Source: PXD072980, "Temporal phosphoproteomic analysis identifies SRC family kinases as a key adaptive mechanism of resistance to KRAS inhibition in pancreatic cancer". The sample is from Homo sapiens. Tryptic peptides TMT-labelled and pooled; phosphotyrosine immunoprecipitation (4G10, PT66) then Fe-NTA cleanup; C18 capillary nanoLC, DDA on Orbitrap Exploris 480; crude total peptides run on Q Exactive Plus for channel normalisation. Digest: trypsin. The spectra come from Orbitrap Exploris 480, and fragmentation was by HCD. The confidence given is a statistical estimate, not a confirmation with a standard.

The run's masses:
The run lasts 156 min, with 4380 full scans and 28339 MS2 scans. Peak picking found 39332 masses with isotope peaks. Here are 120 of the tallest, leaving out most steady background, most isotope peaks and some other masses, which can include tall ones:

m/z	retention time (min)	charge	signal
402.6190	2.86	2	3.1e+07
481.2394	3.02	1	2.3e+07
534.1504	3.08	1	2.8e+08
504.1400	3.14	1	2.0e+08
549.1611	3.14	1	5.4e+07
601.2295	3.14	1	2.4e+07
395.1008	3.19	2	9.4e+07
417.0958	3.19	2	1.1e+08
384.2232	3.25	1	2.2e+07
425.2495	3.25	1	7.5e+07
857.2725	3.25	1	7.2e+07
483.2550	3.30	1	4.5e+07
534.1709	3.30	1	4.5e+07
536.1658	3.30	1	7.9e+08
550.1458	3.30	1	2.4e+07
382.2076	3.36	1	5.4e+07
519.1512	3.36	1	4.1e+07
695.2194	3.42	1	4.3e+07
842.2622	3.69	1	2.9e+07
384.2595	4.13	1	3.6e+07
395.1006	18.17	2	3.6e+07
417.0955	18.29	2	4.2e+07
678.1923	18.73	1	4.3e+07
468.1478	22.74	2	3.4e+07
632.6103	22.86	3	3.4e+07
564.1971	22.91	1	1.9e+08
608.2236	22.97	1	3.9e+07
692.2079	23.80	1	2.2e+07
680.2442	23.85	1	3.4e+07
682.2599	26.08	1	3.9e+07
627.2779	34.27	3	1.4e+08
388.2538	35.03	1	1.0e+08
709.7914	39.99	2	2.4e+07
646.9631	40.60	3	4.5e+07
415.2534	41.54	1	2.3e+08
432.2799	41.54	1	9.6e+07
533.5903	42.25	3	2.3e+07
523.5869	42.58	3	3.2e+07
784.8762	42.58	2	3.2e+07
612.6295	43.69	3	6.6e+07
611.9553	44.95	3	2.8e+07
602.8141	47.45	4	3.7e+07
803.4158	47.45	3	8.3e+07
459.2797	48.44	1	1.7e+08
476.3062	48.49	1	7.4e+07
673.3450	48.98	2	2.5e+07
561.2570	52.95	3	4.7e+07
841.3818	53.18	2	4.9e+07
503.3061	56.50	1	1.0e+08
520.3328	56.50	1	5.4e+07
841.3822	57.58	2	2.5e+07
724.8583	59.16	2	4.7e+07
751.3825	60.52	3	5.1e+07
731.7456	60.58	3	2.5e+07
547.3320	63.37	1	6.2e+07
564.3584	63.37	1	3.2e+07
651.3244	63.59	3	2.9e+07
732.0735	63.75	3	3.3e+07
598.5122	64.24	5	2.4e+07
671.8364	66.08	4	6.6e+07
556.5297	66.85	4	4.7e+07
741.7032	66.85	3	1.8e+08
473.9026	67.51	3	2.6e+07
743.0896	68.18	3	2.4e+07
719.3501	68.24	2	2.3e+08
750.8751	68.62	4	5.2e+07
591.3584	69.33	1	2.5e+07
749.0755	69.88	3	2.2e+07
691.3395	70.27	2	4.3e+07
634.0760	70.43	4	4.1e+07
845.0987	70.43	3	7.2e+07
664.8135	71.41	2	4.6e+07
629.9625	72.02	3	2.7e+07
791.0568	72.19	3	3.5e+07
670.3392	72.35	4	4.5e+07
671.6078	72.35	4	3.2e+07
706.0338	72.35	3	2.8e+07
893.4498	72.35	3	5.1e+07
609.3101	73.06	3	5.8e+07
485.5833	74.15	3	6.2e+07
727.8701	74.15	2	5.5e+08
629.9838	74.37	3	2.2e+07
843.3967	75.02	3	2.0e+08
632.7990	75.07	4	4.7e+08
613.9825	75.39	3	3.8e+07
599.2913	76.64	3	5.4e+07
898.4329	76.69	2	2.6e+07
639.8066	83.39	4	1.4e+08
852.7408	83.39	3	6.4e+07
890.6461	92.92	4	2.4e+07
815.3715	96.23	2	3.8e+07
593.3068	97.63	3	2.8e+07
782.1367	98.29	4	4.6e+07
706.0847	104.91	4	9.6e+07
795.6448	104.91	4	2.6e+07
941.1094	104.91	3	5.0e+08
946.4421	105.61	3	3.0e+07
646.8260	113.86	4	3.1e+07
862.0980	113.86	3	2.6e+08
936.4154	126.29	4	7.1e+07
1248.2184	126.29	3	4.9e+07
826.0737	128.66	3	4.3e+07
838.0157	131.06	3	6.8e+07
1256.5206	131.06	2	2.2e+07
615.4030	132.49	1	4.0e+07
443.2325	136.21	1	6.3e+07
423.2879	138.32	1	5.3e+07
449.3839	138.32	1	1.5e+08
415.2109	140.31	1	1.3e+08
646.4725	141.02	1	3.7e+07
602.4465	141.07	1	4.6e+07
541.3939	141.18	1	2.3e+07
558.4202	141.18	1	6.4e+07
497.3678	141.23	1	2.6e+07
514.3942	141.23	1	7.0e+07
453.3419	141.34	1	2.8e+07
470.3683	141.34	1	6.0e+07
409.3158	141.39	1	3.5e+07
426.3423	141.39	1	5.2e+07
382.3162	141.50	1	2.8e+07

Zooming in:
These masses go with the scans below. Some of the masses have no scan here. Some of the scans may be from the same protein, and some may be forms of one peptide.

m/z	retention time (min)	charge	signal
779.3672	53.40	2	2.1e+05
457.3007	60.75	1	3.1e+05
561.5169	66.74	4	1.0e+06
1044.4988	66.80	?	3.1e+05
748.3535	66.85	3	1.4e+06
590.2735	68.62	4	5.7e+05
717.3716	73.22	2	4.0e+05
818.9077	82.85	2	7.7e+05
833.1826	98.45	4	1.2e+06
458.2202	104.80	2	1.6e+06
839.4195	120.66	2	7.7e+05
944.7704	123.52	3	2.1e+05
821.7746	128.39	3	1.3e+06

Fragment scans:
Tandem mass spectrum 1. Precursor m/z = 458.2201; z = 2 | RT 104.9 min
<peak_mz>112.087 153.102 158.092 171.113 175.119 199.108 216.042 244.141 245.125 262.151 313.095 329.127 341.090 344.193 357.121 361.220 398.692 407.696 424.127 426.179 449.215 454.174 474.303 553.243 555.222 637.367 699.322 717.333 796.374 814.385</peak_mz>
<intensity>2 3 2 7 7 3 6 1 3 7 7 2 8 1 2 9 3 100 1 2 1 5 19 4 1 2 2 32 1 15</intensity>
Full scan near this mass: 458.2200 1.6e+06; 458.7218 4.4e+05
Call: [Acetyl]-AAIY[Phospho]LSR
P(correct): 90%
Peak assignments:
mz,ion
112.087,immonium R-NH3
158.092,y1-NH3
175.119,y1
216.042,immonium Y(ph)
244.141,y2-H2O
245.125,y2-NH3
262.151,y2
449.215,parent-H2O++

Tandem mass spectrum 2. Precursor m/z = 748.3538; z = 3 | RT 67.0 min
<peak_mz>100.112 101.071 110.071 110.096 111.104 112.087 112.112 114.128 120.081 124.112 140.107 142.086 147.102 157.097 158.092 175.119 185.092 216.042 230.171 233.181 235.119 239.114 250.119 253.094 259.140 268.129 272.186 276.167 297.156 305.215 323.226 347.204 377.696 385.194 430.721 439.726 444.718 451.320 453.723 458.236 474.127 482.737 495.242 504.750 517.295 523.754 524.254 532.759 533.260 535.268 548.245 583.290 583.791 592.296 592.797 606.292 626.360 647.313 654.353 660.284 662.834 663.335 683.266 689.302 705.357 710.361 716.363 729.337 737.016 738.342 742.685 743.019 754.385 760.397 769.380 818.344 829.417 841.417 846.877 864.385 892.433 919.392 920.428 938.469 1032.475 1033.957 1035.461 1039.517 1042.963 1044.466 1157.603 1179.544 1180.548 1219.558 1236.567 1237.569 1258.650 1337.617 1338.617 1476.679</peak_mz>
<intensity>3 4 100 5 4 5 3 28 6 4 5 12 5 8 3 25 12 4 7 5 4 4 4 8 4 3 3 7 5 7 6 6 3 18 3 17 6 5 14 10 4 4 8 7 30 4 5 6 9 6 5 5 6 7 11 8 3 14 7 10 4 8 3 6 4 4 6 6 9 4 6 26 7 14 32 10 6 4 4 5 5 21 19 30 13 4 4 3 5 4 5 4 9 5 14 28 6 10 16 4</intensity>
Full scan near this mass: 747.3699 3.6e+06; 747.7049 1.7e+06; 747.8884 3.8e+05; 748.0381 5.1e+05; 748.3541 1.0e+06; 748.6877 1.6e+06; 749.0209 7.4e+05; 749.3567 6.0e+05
Call: [TMTpro]-PDHDHTGFLTEY[Phospho]VATR
P(correct): 99%
Peak assignments:
mz,ion
110.071,immonium H
112.087,immonium R-NH3
120.081,immonium F
158.092,y1-NH3
175.119,y1
216.042,immonium Y(ph)
239.114,internal-HT
253.094,internal-DH
259.140,y2-NH3
276.167,y2
305.215,cleaved tag
347.204,y3
385.194,b4++
444.718,b5-H2O++
453.723,b5++
474.127,internal-TEY[Phospho]
495.242,b6-H2O++
517.295,b2
523.754,b7-H2O++
524.254,b7-H2O++ iso1
532.759,b7++
606.292,b8++
626.360,a3
654.353,b3
662.834,b9++
689.302,y5
742.685,parent-NH3+++
769.380,b4
818.344,y6
919.392,y7
1032.475,y8
1179.544,y9
1236.567,y10
1337.617,y11
1338.617,y11 iso1

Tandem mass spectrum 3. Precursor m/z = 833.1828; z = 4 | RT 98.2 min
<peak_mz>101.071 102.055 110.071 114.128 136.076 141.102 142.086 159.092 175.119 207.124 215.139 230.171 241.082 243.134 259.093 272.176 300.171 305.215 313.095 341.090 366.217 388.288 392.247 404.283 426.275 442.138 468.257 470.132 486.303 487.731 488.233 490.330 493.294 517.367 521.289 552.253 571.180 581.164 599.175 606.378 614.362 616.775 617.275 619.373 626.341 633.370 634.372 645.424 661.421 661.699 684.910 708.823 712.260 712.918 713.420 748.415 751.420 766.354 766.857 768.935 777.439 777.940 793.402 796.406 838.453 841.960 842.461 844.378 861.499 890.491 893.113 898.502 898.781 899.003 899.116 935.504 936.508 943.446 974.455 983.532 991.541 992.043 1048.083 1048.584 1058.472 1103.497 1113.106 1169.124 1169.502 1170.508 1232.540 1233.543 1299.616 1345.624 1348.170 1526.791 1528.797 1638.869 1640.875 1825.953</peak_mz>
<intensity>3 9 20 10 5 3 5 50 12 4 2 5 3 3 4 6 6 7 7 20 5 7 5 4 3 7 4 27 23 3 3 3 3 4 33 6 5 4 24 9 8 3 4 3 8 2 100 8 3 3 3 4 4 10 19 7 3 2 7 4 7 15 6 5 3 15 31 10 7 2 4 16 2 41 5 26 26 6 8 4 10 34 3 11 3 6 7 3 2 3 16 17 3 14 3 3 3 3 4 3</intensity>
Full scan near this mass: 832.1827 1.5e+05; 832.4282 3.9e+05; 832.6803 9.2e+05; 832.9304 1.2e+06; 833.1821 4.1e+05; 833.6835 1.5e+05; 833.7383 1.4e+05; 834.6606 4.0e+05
Call: no peptide assigned

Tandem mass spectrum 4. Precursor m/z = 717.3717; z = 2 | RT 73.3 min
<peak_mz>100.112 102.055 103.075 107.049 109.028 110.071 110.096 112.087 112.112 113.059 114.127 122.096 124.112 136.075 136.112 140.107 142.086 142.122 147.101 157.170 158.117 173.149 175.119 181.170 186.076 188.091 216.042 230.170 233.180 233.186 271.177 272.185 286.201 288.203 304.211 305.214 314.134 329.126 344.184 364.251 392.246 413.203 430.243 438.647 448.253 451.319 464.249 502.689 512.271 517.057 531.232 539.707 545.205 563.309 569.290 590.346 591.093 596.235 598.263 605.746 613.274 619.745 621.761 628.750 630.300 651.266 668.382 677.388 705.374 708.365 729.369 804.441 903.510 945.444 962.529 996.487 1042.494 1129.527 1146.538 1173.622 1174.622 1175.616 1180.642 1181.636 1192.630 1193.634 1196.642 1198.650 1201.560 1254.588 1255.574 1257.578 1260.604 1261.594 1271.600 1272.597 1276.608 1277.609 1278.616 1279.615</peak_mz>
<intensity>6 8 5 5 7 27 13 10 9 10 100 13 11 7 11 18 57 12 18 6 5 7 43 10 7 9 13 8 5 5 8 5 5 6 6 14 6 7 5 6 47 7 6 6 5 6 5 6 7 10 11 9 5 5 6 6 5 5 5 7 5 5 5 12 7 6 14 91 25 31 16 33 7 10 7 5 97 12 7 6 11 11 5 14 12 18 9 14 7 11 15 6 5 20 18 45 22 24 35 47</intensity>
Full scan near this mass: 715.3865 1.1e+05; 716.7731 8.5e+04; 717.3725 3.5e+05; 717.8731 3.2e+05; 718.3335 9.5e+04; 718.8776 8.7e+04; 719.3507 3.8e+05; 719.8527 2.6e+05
Call: [TMTpro]-SPSEVVY[Phospho]LR
P(correct): 99%
Peak assignments:
mz,ion
102.055,immonium E
112.087,immonium R-NH3
136.075,immonium Y
175.119,y1
216.042,immonium Y(ph)
271.177,y2-NH3
288.203,y2
305.214,cleaved tag
314.134,internal-PSE
364.251,a1
392.246,b1
413.203,internal-PSEV
512.271,internal-PSEVV
531.232,y3
613.274,y4-NH3
630.300,y4
668.382,parent-H3PO4++
705.374,b4
708.365,parent-H2O++
729.369,y5
804.441,b5
903.510,b6
945.444,y7
1042.494,y8
1146.538,b7

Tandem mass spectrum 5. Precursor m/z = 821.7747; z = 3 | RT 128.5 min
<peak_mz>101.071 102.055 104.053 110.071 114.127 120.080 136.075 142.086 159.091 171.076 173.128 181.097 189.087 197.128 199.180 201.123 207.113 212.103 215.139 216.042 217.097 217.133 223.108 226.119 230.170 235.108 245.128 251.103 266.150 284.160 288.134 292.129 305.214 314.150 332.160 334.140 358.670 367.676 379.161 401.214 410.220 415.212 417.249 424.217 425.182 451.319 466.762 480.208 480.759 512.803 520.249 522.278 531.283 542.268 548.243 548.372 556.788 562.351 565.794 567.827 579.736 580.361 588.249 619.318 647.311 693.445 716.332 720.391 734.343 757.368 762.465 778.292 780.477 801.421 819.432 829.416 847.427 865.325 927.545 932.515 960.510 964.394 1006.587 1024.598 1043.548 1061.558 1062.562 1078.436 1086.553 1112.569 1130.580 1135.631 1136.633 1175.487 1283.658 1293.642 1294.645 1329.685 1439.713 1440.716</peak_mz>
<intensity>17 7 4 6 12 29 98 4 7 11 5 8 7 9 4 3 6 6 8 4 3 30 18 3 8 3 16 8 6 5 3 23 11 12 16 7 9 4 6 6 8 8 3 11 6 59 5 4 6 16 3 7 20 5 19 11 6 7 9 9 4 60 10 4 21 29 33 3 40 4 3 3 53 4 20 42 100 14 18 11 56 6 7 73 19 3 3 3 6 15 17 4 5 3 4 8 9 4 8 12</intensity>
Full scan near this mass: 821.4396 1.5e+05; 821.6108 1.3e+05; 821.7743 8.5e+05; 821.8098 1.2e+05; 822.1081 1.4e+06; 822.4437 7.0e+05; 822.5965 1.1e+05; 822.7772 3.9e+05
Call: [TMTpro]-Y[Phospho]VSLITSYQPFSLEK[TMTpro]
P(correct): 99%
Peak assignments:
mz,ion
101.071,immonium Q
102.055,immonium E
120.080,immonium F
136.075,immonium Y
171.076,internal-TS-H2O
173.128,internal-SL-CO
189.087,internal-TS
197.128,internal-IT-H2O
201.123,internal-SL
207.113,internal-FS-CO
215.139,internal-IT
216.042,immonium Y(ph)
217.097,internal-FS-H2O
217.133,internal-PF-CO
223.108,internal-SY-CO
226.119,internal-QP
235.108,internal-FS
245.128,internal-PF
251.103,internal-SY
292.129,internal-YQ
305.214,cleaved tag
314.150,internal-PFS-H2O
332.160,internal-PFS
379.161,internal-SYQ
451.319,y1
480.208,internal-TSYQ
512.803,y6++
520.249,a1
548.243,b1
562.351,y2-H2O
567.827,y7-H2O++
580.361,y2
619.318,a2
647.311,b2
693.445,y3
716.332,b3-H2O
734.343,b3
762.465,y4-H2O
780.477,y4
819.432,a4
829.416,b4-H2O
847.427,b4
927.545,y5
932.515,a5
960.510,b5
1006.587,y6-H2O
1024.598,y6
1043.548,b6-H2O
1061.558,b6
1062.562,b6 iso1
1130.580,b7-H2O
1135.631,y7-NH3
1293.642,b8-H2O
1294.645,b8-H2O iso1
1439.713,b9
1440.716,b9 iso1

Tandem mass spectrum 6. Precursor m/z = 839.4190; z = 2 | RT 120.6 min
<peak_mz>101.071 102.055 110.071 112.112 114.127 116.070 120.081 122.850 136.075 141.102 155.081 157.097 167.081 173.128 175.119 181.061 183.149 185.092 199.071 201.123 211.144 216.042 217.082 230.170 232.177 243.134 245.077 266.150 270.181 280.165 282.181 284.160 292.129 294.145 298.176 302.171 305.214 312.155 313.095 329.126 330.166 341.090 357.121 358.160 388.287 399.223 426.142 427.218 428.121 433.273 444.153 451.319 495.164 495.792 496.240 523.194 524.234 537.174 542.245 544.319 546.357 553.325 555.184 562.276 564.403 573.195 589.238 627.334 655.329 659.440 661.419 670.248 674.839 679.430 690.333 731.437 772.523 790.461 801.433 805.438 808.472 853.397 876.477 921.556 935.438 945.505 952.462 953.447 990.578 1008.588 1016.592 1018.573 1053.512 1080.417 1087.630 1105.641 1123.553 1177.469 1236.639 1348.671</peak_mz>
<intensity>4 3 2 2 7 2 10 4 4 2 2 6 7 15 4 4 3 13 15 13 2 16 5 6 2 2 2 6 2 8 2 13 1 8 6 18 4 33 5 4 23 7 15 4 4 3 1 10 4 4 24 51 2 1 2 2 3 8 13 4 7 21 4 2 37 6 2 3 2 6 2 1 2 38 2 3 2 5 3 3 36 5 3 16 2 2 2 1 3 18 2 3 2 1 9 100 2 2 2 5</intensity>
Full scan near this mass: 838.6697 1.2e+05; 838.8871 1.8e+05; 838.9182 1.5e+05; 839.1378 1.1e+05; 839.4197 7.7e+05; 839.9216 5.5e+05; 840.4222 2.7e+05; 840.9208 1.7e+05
Call: [Acetyl]-SSLY[Phospho]PSLEDLK[TMTpro]
P(correct): 99%
Peak assignments:
mz,ion
102.055,a1
136.075,immonium Y
157.097,internal-PS-CO
167.081,internal-PS-H2O
173.128,internal-SL-CO
185.092,internal-PS
199.071,b2-H2O
201.123,internal-SL
216.042,immonium Y(ph)
217.082,b2
243.134,internal-LE
245.077,internal-ED
280.165,internal-PSL-H2O
298.176,internal-PSL
302.171,a3
305.214,cleaved tag
312.155,b3-H2O
313.095,internal-Y[Phospho]P-CO
329.126,internal-LY[Phospho]-CO
330.166,b3
341.090,internal-Y[Phospho]P
357.121,internal-LY[Phospho]
358.160,internal-LED
426.142,internal-SLY[Phospho]-H2O
427.218,internal-PSLE
428.121,internal-Y[Phospho]PS
444.153,internal-SLY[Phospho]
451.319,y1
495.792,y6-H2O++
542.245,internal-PSLED
544.319,y7-H2O++
553.325,y7++
555.184,b4-H2O
564.403,y2
573.195,b4
655.329,internal-PSLEDL
661.419,y3-H2O
670.248,b5
674.839,y8++
679.430,y3
790.461,y4-H2O
808.472,y4
921.556,y5
990.578,y6-H2O
1008.588,y6
1087.630,y7-H2O
1105.641,y7
1348.671,y8

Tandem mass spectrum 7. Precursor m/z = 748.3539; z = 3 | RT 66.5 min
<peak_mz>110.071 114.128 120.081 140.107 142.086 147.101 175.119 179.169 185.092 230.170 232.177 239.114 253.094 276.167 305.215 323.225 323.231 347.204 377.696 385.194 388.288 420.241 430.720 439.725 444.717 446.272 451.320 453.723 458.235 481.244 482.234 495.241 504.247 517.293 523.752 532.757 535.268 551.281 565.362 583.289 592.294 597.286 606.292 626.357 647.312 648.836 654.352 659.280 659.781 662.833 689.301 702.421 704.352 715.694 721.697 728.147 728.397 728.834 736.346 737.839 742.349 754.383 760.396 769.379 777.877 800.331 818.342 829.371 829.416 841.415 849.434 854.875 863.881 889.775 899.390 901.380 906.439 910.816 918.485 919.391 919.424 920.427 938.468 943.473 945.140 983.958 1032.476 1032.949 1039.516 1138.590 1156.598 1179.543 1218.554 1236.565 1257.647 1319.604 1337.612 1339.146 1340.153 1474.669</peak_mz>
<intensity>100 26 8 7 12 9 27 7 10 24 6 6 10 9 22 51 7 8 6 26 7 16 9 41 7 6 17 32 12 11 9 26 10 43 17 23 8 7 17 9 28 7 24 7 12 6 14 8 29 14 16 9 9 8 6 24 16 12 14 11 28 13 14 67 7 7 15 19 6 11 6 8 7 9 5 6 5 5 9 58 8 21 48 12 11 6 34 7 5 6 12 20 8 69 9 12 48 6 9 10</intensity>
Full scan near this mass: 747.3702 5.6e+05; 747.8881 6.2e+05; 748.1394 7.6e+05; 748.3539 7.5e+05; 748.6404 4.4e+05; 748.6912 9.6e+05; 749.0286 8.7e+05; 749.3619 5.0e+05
The same precursor as scan 2. The peaks in common include that scan's y3, y5, y6, y7, y8, y9, y10 and y11.
Call: [TMTpro]-PDHDHTGFLTEY[Phospho]VATR
P(correct): 99%
Peak assignments:
mz,ion
110.071,immonium H
120.081,immonium F
175.119,y1
239.114,internal-HT
253.094,internal-DH
276.167,y2
305.215,cleaved tag
347.204,y3
385.194,b4++
444.717,b5-H2O++
446.272,y4
453.723,b5++
495.241,b6-H2O++
504.247,b6++
517.293,b2
523.752,b7-H2O++
532.757,b7++
597.286,b8-H2O++
606.292,b8++
626.357,a3
654.352,b3
662.833,b9++
689.301,y5
704.352,b10-H2O++
715.694,parent-H3PO4+++
728.834,y12-H2O++
737.839,y12++
742.349,parent-H2O+++
769.379,b4
777.877,b11++
800.331,y6-H2O
818.342,y6
854.875,y14-H2O++
863.881,y14++
899.390,b12++
901.380,y7-H2O
906.439,b5
919.391,y7
1032.476,y8
1179.543,y9
1218.554,y10-H2O
1236.565,y10
1319.604,y11-H2O
1337.612,y11
1474.669,y12

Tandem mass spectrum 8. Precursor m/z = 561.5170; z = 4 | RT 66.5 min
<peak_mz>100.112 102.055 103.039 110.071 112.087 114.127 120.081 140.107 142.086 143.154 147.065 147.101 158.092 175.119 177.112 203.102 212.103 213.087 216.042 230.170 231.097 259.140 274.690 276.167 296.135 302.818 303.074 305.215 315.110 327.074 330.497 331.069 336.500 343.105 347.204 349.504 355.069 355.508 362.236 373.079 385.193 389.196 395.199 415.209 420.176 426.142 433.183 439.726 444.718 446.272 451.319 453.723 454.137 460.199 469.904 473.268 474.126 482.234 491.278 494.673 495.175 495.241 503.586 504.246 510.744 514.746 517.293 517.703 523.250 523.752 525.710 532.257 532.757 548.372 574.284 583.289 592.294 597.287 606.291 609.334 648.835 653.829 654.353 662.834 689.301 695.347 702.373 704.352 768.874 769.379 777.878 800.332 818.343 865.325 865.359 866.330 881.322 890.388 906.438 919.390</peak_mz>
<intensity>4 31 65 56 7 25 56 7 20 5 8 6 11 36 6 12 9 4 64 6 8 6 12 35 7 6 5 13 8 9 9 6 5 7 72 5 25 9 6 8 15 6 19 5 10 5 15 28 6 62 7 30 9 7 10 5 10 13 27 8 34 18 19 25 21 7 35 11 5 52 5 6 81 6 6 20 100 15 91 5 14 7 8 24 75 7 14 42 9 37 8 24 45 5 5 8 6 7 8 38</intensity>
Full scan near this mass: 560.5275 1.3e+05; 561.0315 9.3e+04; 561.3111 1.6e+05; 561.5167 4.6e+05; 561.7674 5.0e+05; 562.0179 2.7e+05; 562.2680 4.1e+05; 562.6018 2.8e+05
Same neutral mass as scan 2, in a different charge state. The peaks in common include that scan's b8++, b9++, y1, y2, y3, y5, y6 and y7.
Call: [TMTpro]-PDHDHTGFLTEY[Phospho]VATR
P(correct): 99%
Peak assignments:
mz,ion
102.055,immonium E
110.071,immonium H
112.087,immonium R-NH3
120.081,immonium F
158.092,y1-NH3
175.119,y1
203.102,internal-TE-CO
213.087,internal-TE-H2O
216.042,immonium Y(ph)
231.097,internal-TE
259.140,y2-NH3
276.167,y2
296.135,internal-HTG
302.818,b5+++
305.215,cleaved tag
315.110,internal-Y[Phospho]V-CO
336.500,b6+++
343.105,internal-Y[Phospho]V
347.204,y3
355.069,internal-EY[Phospho]-H2O
355.508,b7+++
373.079,internal-EY[Phospho]
385.193,b4++
444.718,b5-H2O++
446.272,y4
453.723,b5++
460.199,y7++
474.126,internal-TEY[Phospho]
495.241,b6-H2O++
504.246,b6++
517.293,b2
523.752,b7-H2O++
532.757,b7++
597.287,b8-H2O++
606.291,b8++
653.829,b9-H2O++
654.353,b3
662.834,b9++
689.301,y5
704.352,b10-H2O++
768.874,b11-H2O++
769.379,b4
777.878,b11++
800.332,y6-H2O
818.343,y6
890.388,b12-H2O++
906.438,b5
919.390,y7

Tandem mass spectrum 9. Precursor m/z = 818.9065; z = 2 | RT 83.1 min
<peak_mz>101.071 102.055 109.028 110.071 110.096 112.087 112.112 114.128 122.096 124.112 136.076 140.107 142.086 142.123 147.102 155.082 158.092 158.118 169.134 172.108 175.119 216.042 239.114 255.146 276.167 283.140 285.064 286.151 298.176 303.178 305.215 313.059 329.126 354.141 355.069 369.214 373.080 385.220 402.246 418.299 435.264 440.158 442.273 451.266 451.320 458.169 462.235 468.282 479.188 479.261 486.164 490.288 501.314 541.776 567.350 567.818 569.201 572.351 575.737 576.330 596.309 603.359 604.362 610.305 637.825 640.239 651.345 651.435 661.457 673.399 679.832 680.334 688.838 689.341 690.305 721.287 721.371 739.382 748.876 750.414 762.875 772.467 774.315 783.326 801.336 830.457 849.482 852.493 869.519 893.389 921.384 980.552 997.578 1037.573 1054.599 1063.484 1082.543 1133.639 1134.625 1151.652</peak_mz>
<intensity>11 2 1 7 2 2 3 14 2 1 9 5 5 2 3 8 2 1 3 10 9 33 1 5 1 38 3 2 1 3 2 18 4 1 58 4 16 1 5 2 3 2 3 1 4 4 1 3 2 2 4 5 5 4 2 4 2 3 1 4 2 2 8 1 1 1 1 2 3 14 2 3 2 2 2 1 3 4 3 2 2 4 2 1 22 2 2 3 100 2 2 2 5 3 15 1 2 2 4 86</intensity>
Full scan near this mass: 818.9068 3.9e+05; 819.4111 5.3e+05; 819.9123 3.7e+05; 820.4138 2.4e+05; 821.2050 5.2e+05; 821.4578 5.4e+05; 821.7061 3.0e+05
Call: [Acetyl]-SY[Phospho]IPGQPVTAVVQR
P(correct): 99%
Peak assignments:
mz,ion
101.071,immonium Q
102.055,a1
112.087,immonium R-NH3
136.076,immonium Y
155.082,internal-PG
158.092,y1-NH3
175.119,y1
216.042,immonium Y(ph)
283.140,internal-PGQ
286.151,y2-NH3
298.176,internal-PVT
303.178,y2
355.069,b2-H2O
369.214,internal-PVTA
373.080,b2
385.220,y3-NH3
402.246,y3
435.264,y8++
458.169,a3
468.282,internal-PVTAV
479.261,internal-PGQPV
486.164,b3
490.288,y9-H2O++
501.314,y4
567.350,internal-PVTAVV
567.818,y11-NH3++
572.351,y5
576.330,y11++
640.239,b5
673.399,y6
772.467,y7
852.493,y8-NH3
869.519,y8
980.552,y9-NH3
997.578,y9
1037.573,y10-NH3
1054.599,y10
1133.639,y11-H2O
1134.625,y11-NH3
1151.652,y11

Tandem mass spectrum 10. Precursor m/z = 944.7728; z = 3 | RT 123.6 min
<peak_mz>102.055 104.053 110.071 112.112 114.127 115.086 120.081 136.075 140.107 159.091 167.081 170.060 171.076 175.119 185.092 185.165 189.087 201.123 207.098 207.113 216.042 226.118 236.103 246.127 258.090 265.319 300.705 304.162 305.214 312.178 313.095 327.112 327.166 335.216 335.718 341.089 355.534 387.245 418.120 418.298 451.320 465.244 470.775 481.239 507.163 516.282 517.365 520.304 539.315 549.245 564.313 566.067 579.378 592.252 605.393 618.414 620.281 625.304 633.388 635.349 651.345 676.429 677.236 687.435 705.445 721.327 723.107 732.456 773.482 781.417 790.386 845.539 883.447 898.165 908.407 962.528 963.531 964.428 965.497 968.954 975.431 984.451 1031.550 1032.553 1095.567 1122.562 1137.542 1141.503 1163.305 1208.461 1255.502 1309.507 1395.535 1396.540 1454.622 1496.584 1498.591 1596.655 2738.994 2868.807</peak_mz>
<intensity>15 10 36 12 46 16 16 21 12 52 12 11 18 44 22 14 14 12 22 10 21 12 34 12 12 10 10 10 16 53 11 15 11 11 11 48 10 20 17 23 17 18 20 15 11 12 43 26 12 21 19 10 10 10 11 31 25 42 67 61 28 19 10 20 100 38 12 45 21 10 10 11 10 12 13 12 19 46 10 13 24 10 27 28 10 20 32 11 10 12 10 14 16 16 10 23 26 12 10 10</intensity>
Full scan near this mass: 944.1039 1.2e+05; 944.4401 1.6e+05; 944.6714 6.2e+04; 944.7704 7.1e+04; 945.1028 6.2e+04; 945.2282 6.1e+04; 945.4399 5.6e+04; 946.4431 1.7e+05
Call: [TMTpro]-LVTSPC[Carbamidomethyl]C[Carbamidomethyl]IVTSTY[Phospho]GWTANMER via the M+2 peak
P(correct): 98%
Peak assignments:
mz,ion
102.055,immonium E
104.053,immonium M
136.075,immonium Y
159.091,immonium W
175.119,y1
216.042,immonium Y(ph)
304.162,y2
305.214,cleaved tag
418.120,internal-PC[Carbamidomethyl]C[Carbamidomethyl]
418.298,b1
517.365,b2
549.245,y4
618.414,b3
620.281,y5
687.435,b4-H2O
705.445,b4
721.327,y6
962.528,b6
963.531,b6 iso1
964.428,y8
1122.562,b7
1395.535,y11
1396.540,y11 iso1
1496.584,y12

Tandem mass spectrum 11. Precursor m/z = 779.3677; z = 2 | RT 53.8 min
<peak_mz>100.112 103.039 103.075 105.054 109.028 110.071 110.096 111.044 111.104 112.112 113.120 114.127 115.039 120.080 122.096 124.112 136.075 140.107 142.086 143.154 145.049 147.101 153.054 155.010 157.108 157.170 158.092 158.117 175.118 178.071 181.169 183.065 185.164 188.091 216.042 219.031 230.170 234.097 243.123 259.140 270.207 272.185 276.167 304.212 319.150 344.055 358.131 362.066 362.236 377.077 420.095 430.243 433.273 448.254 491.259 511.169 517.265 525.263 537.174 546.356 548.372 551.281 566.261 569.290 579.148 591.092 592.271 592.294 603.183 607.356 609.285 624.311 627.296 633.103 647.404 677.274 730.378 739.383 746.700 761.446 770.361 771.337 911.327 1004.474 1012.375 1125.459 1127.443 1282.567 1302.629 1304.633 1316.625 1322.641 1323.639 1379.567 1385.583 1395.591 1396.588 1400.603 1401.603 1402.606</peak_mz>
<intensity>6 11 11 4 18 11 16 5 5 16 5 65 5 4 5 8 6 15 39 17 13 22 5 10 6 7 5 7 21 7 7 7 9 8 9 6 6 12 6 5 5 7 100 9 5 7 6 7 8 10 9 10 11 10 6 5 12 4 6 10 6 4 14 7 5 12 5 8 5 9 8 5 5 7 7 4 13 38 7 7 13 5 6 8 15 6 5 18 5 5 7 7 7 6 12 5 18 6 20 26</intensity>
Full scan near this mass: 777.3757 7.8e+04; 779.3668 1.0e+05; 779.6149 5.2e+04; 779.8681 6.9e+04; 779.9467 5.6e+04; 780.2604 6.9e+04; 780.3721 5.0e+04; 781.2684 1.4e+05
Call: [TMTpro]-GALTGGY[Phospho]YDTR
P(correct): 90%
Lower-ranked matches: [TMTpro]-GALTGGYY[Phospho]DTR, probability 10%
Peak assignments (first sequence):
mz,ion
136.075,immonium Y
157.108,y1-H2O
158.092,y1-NH3
175.118,y1
216.042,immonium Y(ph)
259.140,y2-NH3
276.167,y2
362.236,b1
433.273,b2
546.356,b3
579.148,internal-GY[Phospho]YD
647.404,b4
730.378,parent-H3PO4++
761.446,b6
770.361,parent-H2O++
911.327,y7
1004.474,b7
1012.375,y8
1125.459,y9
1282.567,b9

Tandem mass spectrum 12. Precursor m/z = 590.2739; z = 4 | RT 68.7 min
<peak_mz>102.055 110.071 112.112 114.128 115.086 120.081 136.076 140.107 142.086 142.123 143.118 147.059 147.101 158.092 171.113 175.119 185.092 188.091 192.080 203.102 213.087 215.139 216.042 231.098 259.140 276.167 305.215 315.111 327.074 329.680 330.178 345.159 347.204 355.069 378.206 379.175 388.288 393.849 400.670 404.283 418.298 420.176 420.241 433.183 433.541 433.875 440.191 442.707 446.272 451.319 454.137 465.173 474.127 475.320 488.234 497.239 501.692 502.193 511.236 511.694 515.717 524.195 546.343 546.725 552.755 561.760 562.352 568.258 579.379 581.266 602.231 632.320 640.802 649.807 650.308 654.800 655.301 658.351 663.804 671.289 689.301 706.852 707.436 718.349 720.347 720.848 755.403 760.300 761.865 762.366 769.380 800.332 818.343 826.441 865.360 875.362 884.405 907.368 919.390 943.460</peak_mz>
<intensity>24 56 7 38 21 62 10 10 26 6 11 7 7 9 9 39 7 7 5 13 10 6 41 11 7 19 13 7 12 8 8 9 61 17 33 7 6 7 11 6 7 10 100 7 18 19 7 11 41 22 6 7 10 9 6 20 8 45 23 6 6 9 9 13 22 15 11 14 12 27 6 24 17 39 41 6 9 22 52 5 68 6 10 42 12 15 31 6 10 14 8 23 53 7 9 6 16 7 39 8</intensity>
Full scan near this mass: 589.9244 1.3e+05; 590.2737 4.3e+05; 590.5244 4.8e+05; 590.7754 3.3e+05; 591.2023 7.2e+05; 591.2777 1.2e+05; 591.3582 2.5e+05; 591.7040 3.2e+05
Compared with scan 7, the neutral mass is about 115.03 Da heavier. Shared peaks include scan 7's y1, y2, y3, y4, y5, y6 and y7. Moved by the same mass, divided by the ion's charge: scan 7's b2 to 632.320 (b3 here), b3 to 769.380 (b4 here), b4 to 884.405 (b5 here), b4++ to 442.707 (b5++ here), b5++ to 511.236 (b6++ here).
Call: [TMTpro]-DPDHDHTGFLTEY[Phospho]VATR
P(correct): 99%
Peak assignments:
mz,ion
102.055,immonium E
110.071,immonium H
120.081,immonium F
136.076,immonium Y
143.118,internal-VA-CO
158.092,y1-NH3
171.113,internal-VA
175.119,y1
185.092,internal-PD-CO
203.102,internal-TE-CO
213.087,internal-PD
215.139,internal-LT
216.042,immonium Y(ph)
231.098,internal-TE
259.140,y2-NH3
276.167,y2
305.215,cleaved tag
330.178,y3-NH3
347.204,y3
393.849,b8+++
400.670,y6-H2O++
420.241,b1
442.707,b5++
446.272,y4
465.173,internal-PDHD
474.127,internal-TEY[Phospho]
511.236,b6++
552.755,b7-H2O++
561.760,b7++
581.266,b8-H2O++
602.231,internal-PDHDH
632.320,b3
654.800,b9-H2O++
655.301,b9-H2O++ iso1
663.804,b9++
671.289,b14+++
689.301,y5
720.347,b10++
720.848,b10++ iso1
761.865,b11-H2O++
762.366,b11-H2O++ iso1
769.380,b4
800.332,y6-H2O
818.343,y6
884.405,b5
919.390,y7

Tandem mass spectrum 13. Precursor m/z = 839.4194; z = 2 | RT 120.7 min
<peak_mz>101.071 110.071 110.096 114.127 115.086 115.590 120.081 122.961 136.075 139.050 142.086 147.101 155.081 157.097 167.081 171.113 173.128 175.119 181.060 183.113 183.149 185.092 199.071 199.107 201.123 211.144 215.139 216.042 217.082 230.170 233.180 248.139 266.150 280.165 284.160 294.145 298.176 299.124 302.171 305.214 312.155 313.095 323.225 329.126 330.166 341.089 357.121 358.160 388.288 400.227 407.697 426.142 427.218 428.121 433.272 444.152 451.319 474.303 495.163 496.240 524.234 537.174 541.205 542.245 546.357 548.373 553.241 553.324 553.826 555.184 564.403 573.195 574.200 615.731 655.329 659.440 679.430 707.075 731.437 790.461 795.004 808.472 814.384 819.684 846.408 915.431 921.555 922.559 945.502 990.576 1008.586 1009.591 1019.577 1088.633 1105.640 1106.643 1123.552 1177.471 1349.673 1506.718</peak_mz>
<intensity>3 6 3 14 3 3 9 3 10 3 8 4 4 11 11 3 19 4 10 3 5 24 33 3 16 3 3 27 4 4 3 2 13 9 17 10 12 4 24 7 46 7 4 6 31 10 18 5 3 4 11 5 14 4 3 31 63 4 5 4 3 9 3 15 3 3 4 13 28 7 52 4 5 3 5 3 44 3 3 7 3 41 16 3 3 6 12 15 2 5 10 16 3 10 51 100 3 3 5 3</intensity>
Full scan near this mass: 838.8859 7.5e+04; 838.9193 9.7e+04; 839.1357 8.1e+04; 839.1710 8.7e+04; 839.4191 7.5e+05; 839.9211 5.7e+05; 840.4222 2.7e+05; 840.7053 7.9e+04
Same precursor as scan 6 and at about the same time. Recurring here: that scan's y1, y2, y3, y4, y5, y6, y7 and y7++.
Call: [Acetyl]-SSLY[Phospho]PSLEDLK[TMTpro]
P(correct): 99%
Peak assignments:
mz,ion
136.075,immonium Y
157.097,internal-PS-CO
167.081,internal-PS-H2O
173.128,internal-SL-CO
183.113,internal-SL-H2O
185.092,internal-PS
199.071,b2-H2O
201.123,internal-SL
216.042,immonium Y(ph)
217.082,b2
280.165,internal-PSL-H2O
298.176,internal-PSL
302.171,a3
305.214,cleaved tag
312.155,b3-H2O
313.095,internal-Y[Phospho]P-CO
329.126,internal-LY[Phospho]-CO
330.166,b3
341.089,internal-Y[Phospho]P
357.121,internal-LY[Phospho]
358.160,internal-LED
426.142,internal-SLY[Phospho]-H2O
427.218,internal-PSLE
428.121,internal-Y[Phospho]PS
444.152,internal-SLY[Phospho]
451.319,y1
541.205,internal-SLY[Phospho]P
542.245,internal-PSLED
553.324,y7++
555.184,b4-H2O
564.403,y2
573.195,b4
655.329,internal-PSLEDL
679.430,y3
790.461,y4-H2O
808.472,y4
921.555,y5
990.576,y6-H2O
1008.586,y6
1105.640,y7

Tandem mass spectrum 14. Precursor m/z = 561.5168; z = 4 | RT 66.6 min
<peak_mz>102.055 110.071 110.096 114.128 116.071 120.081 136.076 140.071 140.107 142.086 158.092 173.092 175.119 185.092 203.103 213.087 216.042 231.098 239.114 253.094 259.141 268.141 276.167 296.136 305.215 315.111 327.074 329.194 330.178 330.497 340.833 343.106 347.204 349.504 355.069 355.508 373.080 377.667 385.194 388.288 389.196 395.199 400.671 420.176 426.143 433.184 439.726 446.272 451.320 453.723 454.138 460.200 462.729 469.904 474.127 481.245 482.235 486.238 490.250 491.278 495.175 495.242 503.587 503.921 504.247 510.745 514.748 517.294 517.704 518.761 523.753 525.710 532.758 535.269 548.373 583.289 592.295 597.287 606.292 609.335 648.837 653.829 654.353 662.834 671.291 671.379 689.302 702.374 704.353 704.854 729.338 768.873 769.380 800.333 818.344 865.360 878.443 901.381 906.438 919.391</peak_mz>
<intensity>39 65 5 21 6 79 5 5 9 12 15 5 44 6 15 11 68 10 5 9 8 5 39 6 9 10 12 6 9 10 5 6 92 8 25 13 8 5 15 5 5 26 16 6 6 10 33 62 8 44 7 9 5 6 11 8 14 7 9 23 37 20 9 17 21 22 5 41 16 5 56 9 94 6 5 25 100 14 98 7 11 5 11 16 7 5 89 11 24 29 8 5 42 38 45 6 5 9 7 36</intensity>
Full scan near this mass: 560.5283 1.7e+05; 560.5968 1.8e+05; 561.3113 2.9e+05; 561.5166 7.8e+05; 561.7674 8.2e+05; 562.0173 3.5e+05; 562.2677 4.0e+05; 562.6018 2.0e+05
Same precursor as scan 8 and at about the same time. Recurring here: scan 8's y1, y2, y3, y4, y5, y6, y7 and y7++.
Call: [TMTpro]-PDHDHTGFLTEY[Phospho]VATR
P(correct): 98%
Peak assignments:
mz,ion
102.055,immonium E
110.071,immonium H
120.081,immonium F
136.076,immonium Y
158.092,y1-NH3
173.092,internal-AT
175.119,y1
203.103,internal-TE-CO
213.087,internal-TE-H2O
216.042,immonium Y(ph)
231.098,internal-TE
239.114,internal-HT
253.094,internal-DH
259.141,y2-NH3
276.167,y2
296.136,internal-HTG
305.215,cleaved tag
315.111,internal-Y[Phospho]V-CO
329.194,y3-H2O
330.178,y3-NH3
343.106,internal-Y[Phospho]V
347.204,y3
355.069,internal-EY[Phospho]-H2O
355.508,b7+++
373.080,internal-EY[Phospho]
385.194,b4++
400.671,y6-H2O++
446.272,y4
453.723,b5++
460.200,y7++
474.127,internal-TEY[Phospho]
495.242,b6-H2O++
504.247,b6++
517.294,b2
523.753,b7-H2O++
532.758,b7++
597.287,b8-H2O++
606.292,b8++
653.829,b9-H2O++
654.353,b3
662.834,b9++
671.291,y5-H2O
689.302,y5
704.353,b10-H2O++
704.854,b10-H2O++ iso1
768.873,b11-H2O++
769.380,b4
800.333,y6-H2O
818.344,y6
878.443,a5
901.381,y7-H2O
906.438,b5
919.391,y7

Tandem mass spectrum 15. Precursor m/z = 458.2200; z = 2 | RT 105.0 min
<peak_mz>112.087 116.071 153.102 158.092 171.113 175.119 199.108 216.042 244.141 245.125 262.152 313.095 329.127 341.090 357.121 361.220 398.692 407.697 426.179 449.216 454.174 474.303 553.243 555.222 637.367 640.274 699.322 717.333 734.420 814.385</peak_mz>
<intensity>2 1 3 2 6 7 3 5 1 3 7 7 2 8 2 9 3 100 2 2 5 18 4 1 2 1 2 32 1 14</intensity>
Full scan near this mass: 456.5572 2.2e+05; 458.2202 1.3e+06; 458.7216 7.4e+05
Call: [Acetyl]-AAIY[Phospho]LSR
P(correct): 90%
Peak assignments:
mz,ion
112.087,immonium R-NH3
158.092,y1-NH3
175.119,y1
216.042,immonium Y(ph)
244.141,y2-H2O
245.125,y2-NH3
262.152,y2
449.216,parent-H2O++

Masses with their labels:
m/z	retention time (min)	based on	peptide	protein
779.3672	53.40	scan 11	[TMTpro]-GALTGGY[Phospho]YDTR (site uncertain)	SMC3
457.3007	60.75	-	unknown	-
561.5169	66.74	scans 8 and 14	[TMTpro]-PDHDHTGFLTEY[Phospho]VATR	MAPK1
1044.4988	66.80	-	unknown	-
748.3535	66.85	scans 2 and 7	[TMTpro]-PDHDHTGFLTEY[Phospho]VATR	MAPK1
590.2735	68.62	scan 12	[TMTpro]-DPDHDHTGFLTEY[Phospho]VATR	MAPK1
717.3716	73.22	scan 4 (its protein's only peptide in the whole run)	[TMTpro]-SPSEVVY[Phospho]LR	CNNM1 (rests on one peptide)
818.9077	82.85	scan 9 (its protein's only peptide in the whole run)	[Acetyl]-SY[Phospho]IPGQPVTAVVQR	TAX1BP3 (rests on one peptide)
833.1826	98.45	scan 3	unknown	-
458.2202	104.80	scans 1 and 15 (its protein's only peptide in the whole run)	[Acetyl]-AAIY[Phospho]LSR	ZNF561 (rests on one peptide)
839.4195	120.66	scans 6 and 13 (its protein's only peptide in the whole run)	[Acetyl]-SSLY[Phospho]PSLEDLK[TMTpro]	SDCBP2 (rests on one peptide)
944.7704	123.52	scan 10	[TMTpro]-LVTSPC[Carbamidomethyl]C[Carbamidomethyl]IVTSTY[Phospho]GWTANMER via the M+2 peak	HSP90AA1
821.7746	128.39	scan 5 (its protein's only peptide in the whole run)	[TMTpro]-Y[Phospho]VSLITSYQPFSLEK[TMTpro]	IFNGR1 (rests on one peptide)

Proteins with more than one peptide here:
- Scans 2, 7, 8, 12 and 14: 2 peptides of Mitogen-activated protein kinase 1 (MAPK1, P28482). These scans cover residues 175-191 of its 360 residues.